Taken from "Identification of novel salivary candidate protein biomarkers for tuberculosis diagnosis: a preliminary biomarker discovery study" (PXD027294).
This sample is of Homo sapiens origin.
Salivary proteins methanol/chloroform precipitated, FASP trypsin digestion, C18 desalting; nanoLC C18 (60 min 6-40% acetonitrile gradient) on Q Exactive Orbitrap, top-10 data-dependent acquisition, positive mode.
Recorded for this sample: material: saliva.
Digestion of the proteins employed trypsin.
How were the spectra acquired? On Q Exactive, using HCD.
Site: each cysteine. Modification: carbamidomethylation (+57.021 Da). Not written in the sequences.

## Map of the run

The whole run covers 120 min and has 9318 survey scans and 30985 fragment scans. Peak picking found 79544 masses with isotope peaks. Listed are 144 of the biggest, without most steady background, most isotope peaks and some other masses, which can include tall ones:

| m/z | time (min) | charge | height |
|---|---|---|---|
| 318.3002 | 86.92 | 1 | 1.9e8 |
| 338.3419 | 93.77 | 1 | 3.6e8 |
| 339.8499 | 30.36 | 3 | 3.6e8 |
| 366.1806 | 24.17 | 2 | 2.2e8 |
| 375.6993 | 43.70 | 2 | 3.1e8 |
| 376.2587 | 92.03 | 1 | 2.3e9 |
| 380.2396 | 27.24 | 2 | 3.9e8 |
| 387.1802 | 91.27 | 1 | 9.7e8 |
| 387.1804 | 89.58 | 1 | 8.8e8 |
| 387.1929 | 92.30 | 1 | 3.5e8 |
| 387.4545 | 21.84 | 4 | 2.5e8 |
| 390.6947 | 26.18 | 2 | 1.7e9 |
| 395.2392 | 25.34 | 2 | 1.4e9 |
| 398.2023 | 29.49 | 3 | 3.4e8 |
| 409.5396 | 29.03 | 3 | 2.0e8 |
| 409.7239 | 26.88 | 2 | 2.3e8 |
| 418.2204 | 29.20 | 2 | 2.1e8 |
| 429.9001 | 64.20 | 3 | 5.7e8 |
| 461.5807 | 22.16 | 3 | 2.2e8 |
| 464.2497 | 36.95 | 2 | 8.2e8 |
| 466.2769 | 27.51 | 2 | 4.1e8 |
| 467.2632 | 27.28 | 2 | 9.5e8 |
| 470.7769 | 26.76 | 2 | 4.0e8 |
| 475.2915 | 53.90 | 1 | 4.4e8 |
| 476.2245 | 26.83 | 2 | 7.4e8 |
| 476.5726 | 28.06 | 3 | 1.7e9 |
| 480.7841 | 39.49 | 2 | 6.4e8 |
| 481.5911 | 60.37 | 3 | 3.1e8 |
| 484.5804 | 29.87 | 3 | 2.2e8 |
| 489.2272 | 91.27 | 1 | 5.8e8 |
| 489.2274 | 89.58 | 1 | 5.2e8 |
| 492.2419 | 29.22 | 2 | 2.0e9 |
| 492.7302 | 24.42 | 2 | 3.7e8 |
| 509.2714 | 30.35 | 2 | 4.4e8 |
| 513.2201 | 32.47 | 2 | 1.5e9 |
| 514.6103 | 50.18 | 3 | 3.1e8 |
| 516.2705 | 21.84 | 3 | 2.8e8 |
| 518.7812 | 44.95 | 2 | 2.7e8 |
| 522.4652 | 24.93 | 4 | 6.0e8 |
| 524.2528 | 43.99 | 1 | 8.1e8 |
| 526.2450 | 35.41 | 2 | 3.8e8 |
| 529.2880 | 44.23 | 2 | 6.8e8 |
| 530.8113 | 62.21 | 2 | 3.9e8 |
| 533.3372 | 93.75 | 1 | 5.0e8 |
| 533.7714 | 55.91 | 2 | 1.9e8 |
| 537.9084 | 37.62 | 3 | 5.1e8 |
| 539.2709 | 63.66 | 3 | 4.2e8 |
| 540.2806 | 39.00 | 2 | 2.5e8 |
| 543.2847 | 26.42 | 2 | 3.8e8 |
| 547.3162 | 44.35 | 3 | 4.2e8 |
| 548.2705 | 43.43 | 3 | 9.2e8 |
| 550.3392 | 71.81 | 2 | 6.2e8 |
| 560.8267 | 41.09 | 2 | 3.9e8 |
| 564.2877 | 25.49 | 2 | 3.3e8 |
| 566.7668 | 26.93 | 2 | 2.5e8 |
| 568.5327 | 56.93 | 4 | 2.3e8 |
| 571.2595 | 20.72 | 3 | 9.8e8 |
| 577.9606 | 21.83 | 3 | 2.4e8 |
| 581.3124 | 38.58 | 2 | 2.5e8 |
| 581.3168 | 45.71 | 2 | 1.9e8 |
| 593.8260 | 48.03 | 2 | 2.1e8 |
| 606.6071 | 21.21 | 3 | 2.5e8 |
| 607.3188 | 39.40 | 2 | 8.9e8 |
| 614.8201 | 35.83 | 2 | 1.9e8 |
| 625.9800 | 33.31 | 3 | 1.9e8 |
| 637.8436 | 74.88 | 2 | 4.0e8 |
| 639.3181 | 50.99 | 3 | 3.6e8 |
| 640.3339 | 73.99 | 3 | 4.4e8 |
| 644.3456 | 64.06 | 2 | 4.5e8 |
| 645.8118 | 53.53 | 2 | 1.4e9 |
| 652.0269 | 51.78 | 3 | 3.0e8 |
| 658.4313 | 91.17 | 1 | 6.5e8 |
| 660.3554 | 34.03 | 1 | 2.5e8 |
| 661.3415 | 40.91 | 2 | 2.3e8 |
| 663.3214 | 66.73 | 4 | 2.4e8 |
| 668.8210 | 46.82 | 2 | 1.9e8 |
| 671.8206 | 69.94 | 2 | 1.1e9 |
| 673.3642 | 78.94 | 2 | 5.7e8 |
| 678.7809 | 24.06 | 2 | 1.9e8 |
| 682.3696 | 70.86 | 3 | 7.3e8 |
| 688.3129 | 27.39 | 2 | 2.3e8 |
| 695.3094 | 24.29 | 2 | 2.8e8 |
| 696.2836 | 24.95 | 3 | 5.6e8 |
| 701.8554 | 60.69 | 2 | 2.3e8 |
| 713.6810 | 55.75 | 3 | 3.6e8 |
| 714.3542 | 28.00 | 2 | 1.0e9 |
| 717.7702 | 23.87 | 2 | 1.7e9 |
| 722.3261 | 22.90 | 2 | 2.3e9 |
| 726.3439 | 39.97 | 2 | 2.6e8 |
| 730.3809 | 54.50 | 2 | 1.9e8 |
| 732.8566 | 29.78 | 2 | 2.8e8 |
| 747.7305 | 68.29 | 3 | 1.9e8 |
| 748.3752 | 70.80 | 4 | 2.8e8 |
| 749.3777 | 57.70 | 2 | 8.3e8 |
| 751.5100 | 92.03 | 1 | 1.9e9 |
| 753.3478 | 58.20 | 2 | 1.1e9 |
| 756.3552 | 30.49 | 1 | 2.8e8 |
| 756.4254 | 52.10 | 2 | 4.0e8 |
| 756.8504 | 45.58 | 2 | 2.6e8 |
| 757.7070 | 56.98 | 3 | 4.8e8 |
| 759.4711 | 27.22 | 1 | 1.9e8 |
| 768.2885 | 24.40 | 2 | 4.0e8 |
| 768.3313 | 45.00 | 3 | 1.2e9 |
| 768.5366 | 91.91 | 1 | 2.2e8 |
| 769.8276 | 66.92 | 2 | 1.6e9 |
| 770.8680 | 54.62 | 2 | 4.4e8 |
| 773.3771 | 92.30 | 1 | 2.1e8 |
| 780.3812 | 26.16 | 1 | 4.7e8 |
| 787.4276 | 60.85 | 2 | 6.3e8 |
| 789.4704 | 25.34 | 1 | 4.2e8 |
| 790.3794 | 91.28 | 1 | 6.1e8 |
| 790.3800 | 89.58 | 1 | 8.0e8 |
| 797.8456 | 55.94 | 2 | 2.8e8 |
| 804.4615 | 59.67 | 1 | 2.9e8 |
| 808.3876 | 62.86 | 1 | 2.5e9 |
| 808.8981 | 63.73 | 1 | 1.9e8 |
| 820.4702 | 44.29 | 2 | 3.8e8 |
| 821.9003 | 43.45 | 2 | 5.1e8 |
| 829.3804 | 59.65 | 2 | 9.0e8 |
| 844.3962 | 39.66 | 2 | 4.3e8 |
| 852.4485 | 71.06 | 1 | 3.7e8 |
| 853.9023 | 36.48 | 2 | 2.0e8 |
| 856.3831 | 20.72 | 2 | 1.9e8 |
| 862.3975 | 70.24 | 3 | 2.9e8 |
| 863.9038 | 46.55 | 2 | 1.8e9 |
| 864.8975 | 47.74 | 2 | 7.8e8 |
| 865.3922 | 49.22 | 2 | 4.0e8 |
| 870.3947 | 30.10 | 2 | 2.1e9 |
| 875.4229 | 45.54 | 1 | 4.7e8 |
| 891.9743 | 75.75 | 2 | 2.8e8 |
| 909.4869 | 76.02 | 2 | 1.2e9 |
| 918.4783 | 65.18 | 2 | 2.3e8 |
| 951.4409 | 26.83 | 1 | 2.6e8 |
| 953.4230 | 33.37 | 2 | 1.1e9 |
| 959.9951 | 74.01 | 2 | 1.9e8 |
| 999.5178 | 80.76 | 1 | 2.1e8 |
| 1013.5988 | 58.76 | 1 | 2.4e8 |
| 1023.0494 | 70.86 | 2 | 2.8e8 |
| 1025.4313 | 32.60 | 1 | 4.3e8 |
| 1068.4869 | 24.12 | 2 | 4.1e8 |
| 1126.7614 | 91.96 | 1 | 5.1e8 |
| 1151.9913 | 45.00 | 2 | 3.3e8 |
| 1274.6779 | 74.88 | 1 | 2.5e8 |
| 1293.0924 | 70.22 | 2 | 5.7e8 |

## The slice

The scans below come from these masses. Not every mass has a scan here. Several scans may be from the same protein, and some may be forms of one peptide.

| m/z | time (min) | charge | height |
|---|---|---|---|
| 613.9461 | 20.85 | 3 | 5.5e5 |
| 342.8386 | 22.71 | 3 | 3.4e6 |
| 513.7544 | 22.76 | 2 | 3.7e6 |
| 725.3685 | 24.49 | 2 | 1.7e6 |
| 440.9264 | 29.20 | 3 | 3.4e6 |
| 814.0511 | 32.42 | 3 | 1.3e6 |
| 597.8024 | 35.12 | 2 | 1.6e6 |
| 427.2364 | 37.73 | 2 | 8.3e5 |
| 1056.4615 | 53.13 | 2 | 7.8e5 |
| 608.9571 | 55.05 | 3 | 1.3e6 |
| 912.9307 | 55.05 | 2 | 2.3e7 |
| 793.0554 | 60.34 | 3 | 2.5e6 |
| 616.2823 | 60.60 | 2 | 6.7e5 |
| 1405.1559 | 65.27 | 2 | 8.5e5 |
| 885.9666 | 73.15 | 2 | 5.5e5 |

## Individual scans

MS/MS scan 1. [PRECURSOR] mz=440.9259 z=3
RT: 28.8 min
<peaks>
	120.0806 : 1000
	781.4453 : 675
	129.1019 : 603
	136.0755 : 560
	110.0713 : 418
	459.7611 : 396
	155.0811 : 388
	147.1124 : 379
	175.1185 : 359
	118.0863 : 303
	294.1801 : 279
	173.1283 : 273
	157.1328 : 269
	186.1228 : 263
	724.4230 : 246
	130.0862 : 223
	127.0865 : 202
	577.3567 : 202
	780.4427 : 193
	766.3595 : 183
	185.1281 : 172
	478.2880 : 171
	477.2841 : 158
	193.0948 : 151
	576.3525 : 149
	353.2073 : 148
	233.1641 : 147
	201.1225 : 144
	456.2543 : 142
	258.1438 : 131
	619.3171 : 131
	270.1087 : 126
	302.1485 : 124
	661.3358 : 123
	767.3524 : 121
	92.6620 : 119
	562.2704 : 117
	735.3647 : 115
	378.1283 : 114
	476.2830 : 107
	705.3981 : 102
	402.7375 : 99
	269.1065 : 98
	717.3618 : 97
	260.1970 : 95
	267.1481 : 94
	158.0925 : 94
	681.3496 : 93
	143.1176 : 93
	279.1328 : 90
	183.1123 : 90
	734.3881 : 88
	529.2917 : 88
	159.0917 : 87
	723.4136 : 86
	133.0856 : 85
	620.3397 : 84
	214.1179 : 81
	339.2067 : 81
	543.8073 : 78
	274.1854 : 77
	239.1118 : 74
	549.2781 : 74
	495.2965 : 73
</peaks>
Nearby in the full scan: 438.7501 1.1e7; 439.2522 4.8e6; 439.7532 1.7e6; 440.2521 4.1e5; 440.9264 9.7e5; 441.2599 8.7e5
First choice: LAGKPTHVNVSVV - about even, 60%
Assigned peaks: 110.07 [imm(H)], 459.76 [b9++], 118.09 [y1+], 157.13 [a2+], 185.13 [b2+], 353.21 [b7++], 705.40 [b7+], 402.74 [b8++], 543.81 [b11-H2O++]

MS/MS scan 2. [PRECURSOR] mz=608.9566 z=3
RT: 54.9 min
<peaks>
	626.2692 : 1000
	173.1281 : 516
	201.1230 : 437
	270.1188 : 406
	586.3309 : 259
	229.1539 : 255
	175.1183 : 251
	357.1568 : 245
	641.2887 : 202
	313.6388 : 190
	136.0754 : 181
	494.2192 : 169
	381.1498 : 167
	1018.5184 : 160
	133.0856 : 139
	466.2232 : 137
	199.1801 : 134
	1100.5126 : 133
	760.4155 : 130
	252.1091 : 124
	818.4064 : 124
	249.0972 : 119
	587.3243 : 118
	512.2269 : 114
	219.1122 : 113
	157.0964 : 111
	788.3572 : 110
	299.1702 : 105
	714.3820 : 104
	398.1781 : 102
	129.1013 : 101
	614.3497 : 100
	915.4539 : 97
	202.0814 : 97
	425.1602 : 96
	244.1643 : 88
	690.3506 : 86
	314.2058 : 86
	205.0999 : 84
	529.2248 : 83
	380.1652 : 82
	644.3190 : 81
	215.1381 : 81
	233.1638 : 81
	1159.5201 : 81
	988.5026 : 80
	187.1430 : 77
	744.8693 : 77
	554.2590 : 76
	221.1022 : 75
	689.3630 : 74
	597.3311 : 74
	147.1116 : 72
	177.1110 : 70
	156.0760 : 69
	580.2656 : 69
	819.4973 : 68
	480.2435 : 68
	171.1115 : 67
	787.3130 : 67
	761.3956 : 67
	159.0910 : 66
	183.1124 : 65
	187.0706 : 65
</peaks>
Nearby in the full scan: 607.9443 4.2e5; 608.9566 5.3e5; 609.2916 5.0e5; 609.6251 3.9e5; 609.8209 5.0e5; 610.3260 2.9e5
First choice: SLLSNVEGDNAVPMQHN - almost certain, 99%
Assigned peaks: 626.27 [y5+], 173.13 [a2+], 201.12 [b2+], 270.12 [y2+], 357.16 [int(PMQ)], 313.64 [y5++], 494.22 [int(PMQH)], 381.15 [y3-NH3+], 1100.51 [b11+], 252.11 [y2-H2O+], 398.18 [y3+], 614.35 [b6+], 314.21 [b3+], 380.17 [y3-H2O+], 183.11 [b2-H2O+]

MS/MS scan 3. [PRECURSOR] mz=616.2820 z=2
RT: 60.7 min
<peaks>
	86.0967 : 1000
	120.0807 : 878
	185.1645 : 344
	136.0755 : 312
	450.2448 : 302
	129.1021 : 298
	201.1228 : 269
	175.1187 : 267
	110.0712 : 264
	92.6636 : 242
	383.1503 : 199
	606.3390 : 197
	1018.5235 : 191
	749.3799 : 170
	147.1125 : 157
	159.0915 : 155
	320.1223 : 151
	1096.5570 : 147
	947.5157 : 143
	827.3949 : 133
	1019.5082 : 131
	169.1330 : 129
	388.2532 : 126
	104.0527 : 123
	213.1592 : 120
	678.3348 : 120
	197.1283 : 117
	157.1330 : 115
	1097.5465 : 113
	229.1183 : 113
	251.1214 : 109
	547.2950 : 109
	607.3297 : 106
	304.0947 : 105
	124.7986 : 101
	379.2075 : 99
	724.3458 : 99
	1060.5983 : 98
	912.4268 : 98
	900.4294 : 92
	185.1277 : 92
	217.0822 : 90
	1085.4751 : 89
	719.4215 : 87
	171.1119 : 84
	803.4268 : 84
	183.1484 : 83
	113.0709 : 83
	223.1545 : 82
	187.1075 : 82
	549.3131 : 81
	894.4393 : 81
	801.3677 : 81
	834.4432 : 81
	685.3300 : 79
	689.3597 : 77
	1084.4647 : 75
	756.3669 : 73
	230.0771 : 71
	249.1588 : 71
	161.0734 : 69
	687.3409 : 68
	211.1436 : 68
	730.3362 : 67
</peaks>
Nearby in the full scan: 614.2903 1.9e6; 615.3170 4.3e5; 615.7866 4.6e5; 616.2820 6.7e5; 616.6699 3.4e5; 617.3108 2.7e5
First choice: FGDYAMSWVR - highly likely, 85%
Assigned peaks: 120.08 [imm(F)], 136.08 [imm(Y)], 175.12 [y1+], 749.38 [y6+], 159.09 [imm(W)], 320.12 [b3+], 104.05 [imm(M)], 678.33 [y5+], 547.30 [y4+], 912.43 [y7+], 1085.48 [y9+ 13C], 894.44 [y7-H2O+], 1084.46 [y9+]

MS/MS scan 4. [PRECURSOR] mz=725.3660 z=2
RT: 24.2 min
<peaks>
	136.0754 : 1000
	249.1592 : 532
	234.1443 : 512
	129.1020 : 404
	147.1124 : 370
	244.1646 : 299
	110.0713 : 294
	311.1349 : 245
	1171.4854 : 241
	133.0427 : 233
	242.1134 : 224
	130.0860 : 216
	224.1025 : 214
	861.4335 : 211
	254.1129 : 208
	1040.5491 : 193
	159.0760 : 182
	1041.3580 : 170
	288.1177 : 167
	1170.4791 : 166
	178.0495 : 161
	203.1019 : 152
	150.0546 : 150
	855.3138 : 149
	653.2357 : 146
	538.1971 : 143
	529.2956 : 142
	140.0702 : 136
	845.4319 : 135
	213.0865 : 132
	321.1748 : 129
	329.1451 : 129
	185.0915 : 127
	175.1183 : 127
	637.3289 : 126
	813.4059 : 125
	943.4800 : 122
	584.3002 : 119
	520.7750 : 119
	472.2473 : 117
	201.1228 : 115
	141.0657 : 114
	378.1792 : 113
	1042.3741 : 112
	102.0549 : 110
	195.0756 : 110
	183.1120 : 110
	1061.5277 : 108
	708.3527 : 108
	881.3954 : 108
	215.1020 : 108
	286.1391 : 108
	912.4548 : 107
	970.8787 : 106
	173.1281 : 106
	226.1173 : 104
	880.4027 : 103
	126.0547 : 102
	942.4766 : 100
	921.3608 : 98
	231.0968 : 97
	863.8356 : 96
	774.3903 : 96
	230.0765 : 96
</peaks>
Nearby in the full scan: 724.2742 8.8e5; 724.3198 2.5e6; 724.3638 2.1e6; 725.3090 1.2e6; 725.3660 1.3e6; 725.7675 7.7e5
First choice: SAELHVAHWNSAK - almost certain, 99%
Assigned peaks: 129.10 [y1-H2O+], 147.11 [y1+], 110.07 [imm(H)], 130.09 [y1-NH3+], 159.08 [b2+], 288.12 [b3+], 845.43 [b8+], 637.33 [b6+], 813.41 [y7+], 201.12 [y2-NH3+], 141.07 [b2-H2O+], 102.05 [imm(E)], 912.45 [y8+]

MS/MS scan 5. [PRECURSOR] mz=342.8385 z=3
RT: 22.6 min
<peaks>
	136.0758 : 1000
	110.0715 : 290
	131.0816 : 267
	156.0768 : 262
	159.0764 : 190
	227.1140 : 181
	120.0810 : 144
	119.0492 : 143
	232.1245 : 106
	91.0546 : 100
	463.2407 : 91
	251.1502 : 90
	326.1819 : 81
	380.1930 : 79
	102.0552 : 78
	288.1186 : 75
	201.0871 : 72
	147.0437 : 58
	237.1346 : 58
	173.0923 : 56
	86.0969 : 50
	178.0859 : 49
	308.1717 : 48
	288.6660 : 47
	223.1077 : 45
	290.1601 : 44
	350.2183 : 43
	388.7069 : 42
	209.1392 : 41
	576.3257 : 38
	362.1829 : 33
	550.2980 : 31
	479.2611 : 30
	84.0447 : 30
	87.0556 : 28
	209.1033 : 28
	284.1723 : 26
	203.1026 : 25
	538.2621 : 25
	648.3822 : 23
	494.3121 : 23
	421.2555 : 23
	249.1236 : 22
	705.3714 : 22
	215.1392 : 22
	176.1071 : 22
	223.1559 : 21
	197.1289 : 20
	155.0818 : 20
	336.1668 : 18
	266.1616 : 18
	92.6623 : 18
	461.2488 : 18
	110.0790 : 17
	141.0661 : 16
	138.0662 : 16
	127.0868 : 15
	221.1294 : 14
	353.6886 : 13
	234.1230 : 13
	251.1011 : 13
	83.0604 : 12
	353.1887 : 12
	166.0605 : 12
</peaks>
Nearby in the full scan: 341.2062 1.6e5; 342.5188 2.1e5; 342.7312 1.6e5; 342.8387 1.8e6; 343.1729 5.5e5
First choice: YSAELHVAH - almost certain, 99%
Assigned peaks: 136.08 [imm(Y)], 110.07 [imm(H)], 131.08 [int(SA-CO)], 156.08 [y1+], 159.08 [int(SA)], 227.11 [y2+], 232.12 [y4++], 463.24 [y4+], 251.15 [int(LH)], 326.18 [y3+], 380.19 [int(ELH)], 102.06 [imm(E)], 288.12 [int(SAE)], 201.09 [int(AE)], 237.13 [int(HV)], 173.09 [int(AE-CO)], 86.10 [imm(L/I)], 308.17 [y3-H2O+], 288.67 [y5++], 223.11 [a2+], 350.22 [int(LHV)], 388.71 [y7++], 209.14 [int(HV-CO)], 576.33 [y5+], 362.18 [int(ELH-H2O)], 479.26 [int(ELHV)], 84.04 [imm(E-H2O)], 209.10 [y2-H2O+], 421.26 [int(LHVA)], 705.37 [y6+], 223.16 [int(LH-CO)], 141.07 [int(SA-H2O)], 138.07 [y1-H2O+], 251.10 [b2+], 353.19 [y6++]

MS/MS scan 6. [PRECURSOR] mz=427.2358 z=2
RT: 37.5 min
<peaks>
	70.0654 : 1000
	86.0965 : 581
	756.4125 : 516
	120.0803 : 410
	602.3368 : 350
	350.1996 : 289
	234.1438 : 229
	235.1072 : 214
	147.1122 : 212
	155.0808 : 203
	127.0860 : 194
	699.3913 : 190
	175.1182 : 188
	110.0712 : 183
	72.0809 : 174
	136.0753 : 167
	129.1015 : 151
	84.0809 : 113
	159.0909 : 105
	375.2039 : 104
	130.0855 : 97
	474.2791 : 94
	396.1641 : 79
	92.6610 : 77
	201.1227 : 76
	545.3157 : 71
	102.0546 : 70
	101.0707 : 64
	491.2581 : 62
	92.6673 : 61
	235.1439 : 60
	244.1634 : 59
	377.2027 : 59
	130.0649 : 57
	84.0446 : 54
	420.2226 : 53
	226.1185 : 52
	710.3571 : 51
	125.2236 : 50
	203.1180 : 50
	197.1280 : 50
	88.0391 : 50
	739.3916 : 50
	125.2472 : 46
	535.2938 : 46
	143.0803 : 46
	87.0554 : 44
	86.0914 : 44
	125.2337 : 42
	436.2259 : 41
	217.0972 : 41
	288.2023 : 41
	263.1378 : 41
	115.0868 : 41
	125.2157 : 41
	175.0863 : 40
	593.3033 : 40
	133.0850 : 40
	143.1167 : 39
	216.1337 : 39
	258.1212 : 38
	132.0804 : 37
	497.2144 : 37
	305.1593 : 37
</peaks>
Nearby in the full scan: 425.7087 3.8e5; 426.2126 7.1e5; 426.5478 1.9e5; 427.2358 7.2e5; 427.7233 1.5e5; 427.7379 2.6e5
First choice: PGPGAWLR - almost certain, 99%
Assigned peaks: 70.07 [imm(P)], 86.10 [imm(L/I)], 756.41 [y7+], 602.34 [y5+], 350.20 [y6++], 155.08 [b2+], 127.09 [a2+], 699.39 [y6+], 175.12 [y1+], 159.09 [imm(W)], 474.28 [y3+], 545.32 [y4+], 226.12 [int(PGA)], 739.39 [y7-NH3+], 288.20 [y2+], 258.12 [int(AW)]

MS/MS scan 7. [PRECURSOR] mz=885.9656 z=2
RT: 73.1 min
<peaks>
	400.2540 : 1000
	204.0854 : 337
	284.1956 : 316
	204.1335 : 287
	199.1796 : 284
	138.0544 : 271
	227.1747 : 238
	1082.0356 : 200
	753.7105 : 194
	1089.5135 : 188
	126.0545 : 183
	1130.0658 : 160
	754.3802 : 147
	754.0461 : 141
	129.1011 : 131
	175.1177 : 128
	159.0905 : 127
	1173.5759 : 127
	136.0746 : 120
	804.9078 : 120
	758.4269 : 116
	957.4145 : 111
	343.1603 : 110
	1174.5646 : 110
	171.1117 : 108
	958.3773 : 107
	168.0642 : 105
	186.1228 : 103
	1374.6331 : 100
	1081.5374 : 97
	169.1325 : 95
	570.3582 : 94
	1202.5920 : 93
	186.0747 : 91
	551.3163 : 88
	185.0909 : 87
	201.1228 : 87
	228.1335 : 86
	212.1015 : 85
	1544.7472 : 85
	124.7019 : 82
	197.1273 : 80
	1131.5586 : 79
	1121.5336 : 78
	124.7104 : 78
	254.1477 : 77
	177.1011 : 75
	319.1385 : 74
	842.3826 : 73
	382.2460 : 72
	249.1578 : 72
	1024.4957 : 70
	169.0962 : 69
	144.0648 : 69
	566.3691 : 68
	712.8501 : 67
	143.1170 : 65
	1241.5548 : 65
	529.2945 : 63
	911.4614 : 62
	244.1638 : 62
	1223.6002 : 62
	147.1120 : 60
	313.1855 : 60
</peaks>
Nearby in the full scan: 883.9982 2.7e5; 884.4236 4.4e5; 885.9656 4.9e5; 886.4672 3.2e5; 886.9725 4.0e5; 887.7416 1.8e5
First choice: ILGLGDLGCNGMGIPVGK - almost certain, 99%
Assigned peaks: 400.25 [y4+], 284.20 [b3+], 204.13 [y2+], 199.18 [a2+], 227.17 [b2+], 1089.51 [y11+], 129.10 [y1-H2O+], 758.43 [y8+], 343.16 [int(GLGD)], 186.12 [y2-H2O+], 1374.63 [y14+], 570.36 [y6+], 1202.59 [y12+], 551.32 [b6-H2O+], 228.13 [int(GLG)], 1544.75 [y16+], 254.15 [int(PVG)], 382.25 [y4-H2O+], 1241.55 [b13-NH3+], 147.11 [y1+]

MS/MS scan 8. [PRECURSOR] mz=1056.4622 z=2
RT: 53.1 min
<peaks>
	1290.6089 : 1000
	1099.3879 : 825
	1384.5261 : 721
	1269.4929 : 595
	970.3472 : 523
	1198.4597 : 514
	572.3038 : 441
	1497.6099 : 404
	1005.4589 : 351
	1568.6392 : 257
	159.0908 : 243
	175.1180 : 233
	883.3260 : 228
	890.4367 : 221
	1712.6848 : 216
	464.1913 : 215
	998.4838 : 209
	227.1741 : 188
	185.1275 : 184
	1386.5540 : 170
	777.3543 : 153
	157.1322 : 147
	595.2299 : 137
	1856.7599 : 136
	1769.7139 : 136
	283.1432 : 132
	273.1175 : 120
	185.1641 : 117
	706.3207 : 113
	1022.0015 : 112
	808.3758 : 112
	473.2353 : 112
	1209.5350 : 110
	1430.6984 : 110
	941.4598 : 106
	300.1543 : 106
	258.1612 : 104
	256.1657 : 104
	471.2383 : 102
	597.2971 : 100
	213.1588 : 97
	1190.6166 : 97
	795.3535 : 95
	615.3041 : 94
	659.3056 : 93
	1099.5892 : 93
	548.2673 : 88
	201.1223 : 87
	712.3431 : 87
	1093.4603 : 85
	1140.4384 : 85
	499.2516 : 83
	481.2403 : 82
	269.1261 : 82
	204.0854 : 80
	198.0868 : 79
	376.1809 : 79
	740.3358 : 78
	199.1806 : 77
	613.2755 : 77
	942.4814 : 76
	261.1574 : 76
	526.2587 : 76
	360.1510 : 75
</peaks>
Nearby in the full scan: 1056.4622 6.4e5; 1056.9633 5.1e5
First choice: ALASGGSALDAVESGCAMCER - almost certain, 99%
Assigned peaks: 1099.39 [y9+], 1384.53 [y12+], 1269.49 [y11+], 970.35 [y8+], 1198.46 [y10+], 1497.61 [y13+], 1568.64 [y14+], 175.12 [y1+], 883.33 [y7+], 1712.68 [y16+], 464.19 [y3+], 185.13 [b2+], 157.13 [a2+], 595.23 [y4+], 1856.76 [y18+], 1769.71 [y17+], 273.12 [int(ASGG)], 300.15 [int(ALD)], 256.17 [b3+], 597.30 [b8-H2O+], 615.30 [b8+], 526.26 [b7-H2O+]

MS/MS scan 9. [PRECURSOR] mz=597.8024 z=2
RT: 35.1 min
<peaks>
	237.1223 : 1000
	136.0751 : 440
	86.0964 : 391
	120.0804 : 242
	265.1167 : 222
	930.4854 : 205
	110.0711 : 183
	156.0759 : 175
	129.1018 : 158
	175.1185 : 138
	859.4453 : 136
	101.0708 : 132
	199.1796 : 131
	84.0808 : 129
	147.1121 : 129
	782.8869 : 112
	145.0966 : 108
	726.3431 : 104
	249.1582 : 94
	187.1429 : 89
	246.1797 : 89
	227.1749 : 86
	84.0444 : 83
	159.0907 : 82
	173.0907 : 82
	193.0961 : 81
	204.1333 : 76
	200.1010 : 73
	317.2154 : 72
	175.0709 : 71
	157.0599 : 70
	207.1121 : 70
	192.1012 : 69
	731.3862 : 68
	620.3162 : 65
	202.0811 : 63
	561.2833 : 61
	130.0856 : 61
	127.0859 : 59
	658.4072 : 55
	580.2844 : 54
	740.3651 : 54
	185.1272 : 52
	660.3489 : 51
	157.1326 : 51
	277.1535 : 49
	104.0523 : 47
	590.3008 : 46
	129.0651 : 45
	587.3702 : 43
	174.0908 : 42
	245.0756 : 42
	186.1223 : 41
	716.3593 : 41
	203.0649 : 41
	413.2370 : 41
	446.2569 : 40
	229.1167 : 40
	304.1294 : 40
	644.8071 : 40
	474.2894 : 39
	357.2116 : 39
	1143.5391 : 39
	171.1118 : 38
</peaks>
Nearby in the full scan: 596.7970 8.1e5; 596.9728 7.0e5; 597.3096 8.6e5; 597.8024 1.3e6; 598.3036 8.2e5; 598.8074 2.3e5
First choice: TYAGAAVDELGK - almost certain, 99%
Assigned peaks: 237.12 [a2+], 136.08 [imm(Y)], 86.10 [imm(L/I)], 265.12 [b2+], 930.49 [y10+], 129.10 [y1-H2O+], 859.45 [y9+], 101.07 [int(AG-CO)], 84.08 [imm(K-NH3)], 147.11 [y1+], 84.04 [imm(E-H2O)], 204.13 [y2+], 200.10 [int(AGA)], 317.22 [y3+], 731.39 [y7+], 561.28 [y5+], 130.09 [y1-NH3+], 660.35 [y6+], 129.07 [int(AG)], 245.08 [int(DE)], 186.12 [y2-H2O+], 446.26 [y4+], 171.11 [int(AV)]

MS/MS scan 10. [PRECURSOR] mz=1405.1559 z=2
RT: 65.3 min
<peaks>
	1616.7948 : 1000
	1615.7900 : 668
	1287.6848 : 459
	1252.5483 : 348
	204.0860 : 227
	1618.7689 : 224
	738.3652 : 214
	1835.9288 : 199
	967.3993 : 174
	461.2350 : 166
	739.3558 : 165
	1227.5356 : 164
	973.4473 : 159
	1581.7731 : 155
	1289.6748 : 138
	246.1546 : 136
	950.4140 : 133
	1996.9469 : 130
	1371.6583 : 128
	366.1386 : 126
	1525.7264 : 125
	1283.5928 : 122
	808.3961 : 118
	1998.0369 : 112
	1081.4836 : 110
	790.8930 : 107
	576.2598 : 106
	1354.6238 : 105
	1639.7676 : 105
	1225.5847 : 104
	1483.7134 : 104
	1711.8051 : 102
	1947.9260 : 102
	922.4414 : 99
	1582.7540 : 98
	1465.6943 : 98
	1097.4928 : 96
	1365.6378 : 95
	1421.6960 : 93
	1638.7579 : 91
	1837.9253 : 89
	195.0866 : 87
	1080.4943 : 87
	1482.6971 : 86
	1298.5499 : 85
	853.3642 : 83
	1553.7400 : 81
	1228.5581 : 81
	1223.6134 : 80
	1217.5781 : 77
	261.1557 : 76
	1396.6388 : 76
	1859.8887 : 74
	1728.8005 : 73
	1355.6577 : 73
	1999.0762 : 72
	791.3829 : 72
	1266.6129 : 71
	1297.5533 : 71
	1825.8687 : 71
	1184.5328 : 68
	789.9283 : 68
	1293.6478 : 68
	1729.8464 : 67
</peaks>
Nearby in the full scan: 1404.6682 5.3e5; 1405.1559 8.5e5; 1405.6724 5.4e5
First choice: TQEPTQQHFSVAQVFLNNYDAENK at M+1 - less likely, 25% / TQEPTQQHFSVAQVFLN[Deamidated]NYDAENK - less likely, 20%
Deamidation and a 13C precursor both add about 1 Da.
Assigned peaks, taking the likeliest candidate: 967.40 [y8+], 461.24 [y4+], 1581.77 [b14+], 950.41 [b8+], 1525.73 [y13+], 1283.59 [b11+], 576.26 [y5+], 1354.62 [b12+], 1225.58 [y21++], 1711.81 [y15+], 1465.69 [b13-NH3+], 1097.49 [b9+], 1080.49 [y9+], 1482.70 [b13+], 853.36 [y7+], 261.16 [y2+], 1728.80 [b15+], 791.38 [b14++], 1184.53 [b10+]

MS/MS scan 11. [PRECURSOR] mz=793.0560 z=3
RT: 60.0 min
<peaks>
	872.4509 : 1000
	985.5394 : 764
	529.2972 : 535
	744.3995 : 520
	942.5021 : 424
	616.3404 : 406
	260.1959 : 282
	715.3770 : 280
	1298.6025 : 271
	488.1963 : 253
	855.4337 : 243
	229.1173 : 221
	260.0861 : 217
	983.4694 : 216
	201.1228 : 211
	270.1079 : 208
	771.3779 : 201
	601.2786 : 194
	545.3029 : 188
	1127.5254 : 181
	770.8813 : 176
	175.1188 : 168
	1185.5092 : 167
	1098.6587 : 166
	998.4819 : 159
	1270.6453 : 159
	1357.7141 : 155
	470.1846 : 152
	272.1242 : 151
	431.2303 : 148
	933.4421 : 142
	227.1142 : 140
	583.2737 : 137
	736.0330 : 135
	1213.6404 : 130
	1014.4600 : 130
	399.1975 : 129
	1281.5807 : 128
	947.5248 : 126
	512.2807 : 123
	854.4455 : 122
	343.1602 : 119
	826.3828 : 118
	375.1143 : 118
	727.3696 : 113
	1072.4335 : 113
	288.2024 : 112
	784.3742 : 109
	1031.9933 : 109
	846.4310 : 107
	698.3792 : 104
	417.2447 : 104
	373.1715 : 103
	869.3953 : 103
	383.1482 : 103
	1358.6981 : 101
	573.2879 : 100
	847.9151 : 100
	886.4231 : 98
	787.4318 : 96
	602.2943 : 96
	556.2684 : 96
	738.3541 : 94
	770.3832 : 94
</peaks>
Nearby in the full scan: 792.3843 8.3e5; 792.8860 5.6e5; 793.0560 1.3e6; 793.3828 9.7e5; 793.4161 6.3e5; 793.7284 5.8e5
First choice: GNPGSHFCGGTLIHPSFVLTAAH - highly likely, 90%
Assigned peaks: 942.50 [y9+], 1298.60 [b13+], 1185.51 [b12+], 933.44 [b18++], 227.11 [y2+], 736.03 [y21+++], 399.20 [y4+], 1281.58 [b13-NH3+], 512.28 [y5+], 1072.43 [b11+], 1031.99 [b20-NH3++]

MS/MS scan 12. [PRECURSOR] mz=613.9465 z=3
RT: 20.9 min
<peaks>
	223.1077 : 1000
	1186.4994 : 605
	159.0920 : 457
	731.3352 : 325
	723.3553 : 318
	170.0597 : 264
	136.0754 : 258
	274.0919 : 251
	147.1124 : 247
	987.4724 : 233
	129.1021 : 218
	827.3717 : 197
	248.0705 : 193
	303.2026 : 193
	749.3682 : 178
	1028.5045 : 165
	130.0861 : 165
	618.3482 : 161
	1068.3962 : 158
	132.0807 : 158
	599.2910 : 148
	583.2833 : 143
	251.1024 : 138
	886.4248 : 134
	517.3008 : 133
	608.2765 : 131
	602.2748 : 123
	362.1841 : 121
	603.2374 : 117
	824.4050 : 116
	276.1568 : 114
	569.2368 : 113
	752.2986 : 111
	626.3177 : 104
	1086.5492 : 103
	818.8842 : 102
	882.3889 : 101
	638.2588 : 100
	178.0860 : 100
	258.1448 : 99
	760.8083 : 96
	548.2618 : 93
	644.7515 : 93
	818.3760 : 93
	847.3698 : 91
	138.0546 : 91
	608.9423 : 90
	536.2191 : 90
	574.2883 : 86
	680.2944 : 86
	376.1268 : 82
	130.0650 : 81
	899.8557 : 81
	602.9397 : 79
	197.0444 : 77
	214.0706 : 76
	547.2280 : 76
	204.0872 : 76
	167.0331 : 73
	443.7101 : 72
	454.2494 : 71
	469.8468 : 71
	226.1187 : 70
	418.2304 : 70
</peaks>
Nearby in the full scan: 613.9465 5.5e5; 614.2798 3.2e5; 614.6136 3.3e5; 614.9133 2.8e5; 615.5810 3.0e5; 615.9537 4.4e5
First choice: WGSTNEHGSEHTVDGVK - almost certain, 99%
Assigned peaks: 159.09 [imm(W)], 147.11 [y1+], 129.10 [y1-H2O+], 827.37 [y16++], 303.20 [y3+], 1028.50 [y10+], 130.09 [y1-NH3+], 618.35 [y6+], 1068.40 [b10-NH3+], 583.28 [y11++], 517.30 [y5+], 608.28 [prec-NH3+++], 603.24 [b11-NH3++], 818.88 [y16-H2O++ 13C], 760.81 [b14-NH3++], 818.38 [y16-H2O++], 847.37 [b16++], 418.23 [y4+]

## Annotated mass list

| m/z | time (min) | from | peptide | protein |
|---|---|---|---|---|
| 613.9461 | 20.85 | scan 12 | WGSTNEHGSEHTVDGVK | CA1 |
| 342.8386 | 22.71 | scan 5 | YSAELHVAH | CA1 |
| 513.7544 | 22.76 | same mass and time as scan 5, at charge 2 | YSAELHVAH | CA1 |
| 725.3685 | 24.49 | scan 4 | SAELHVAHWNSAK | CA1 |
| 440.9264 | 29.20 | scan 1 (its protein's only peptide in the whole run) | LAGKPTHVNVSVV (uncertain) | IGHA1 (or a close relative), if the peptide is right (rests on one peptide) |
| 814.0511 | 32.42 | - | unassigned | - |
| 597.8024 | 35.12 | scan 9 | TYAGAAVDELGK | PEBP1 |
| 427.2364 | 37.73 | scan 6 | PGPGAWLR | H6PD |
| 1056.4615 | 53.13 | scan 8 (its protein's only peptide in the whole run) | ALASGGSALDAVESGCAMCER | AGA (rests on one peptide) |
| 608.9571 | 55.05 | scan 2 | SLLSNVEGDNAVPMQHN | CA1 |
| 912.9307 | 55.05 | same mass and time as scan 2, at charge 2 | SLLSNVEGDNAVPMQHN | CA1 |
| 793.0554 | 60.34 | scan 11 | GNPGSHFCGGTLIHPSFVLTAAH | PRTN3 |
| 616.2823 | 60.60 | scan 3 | FGDYAMSWVR | IGHV3-49 |
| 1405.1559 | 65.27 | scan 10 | TQEPTQQHFSVAQVFLNNYDAENK at M+1 (only a guess) | PRTN3, if the peptide is right |
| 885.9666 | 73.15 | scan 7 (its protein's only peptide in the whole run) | ILGLGDLGCNGMGIPVGK | ME1 (rests on one peptide) |

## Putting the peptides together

- Scans 2, 4, 5 and 12: 4 peptides of Carbonic anhydrase 1 (CA1, P00915). These scans cover residues 98-128 and 229-245 of its 261 residues.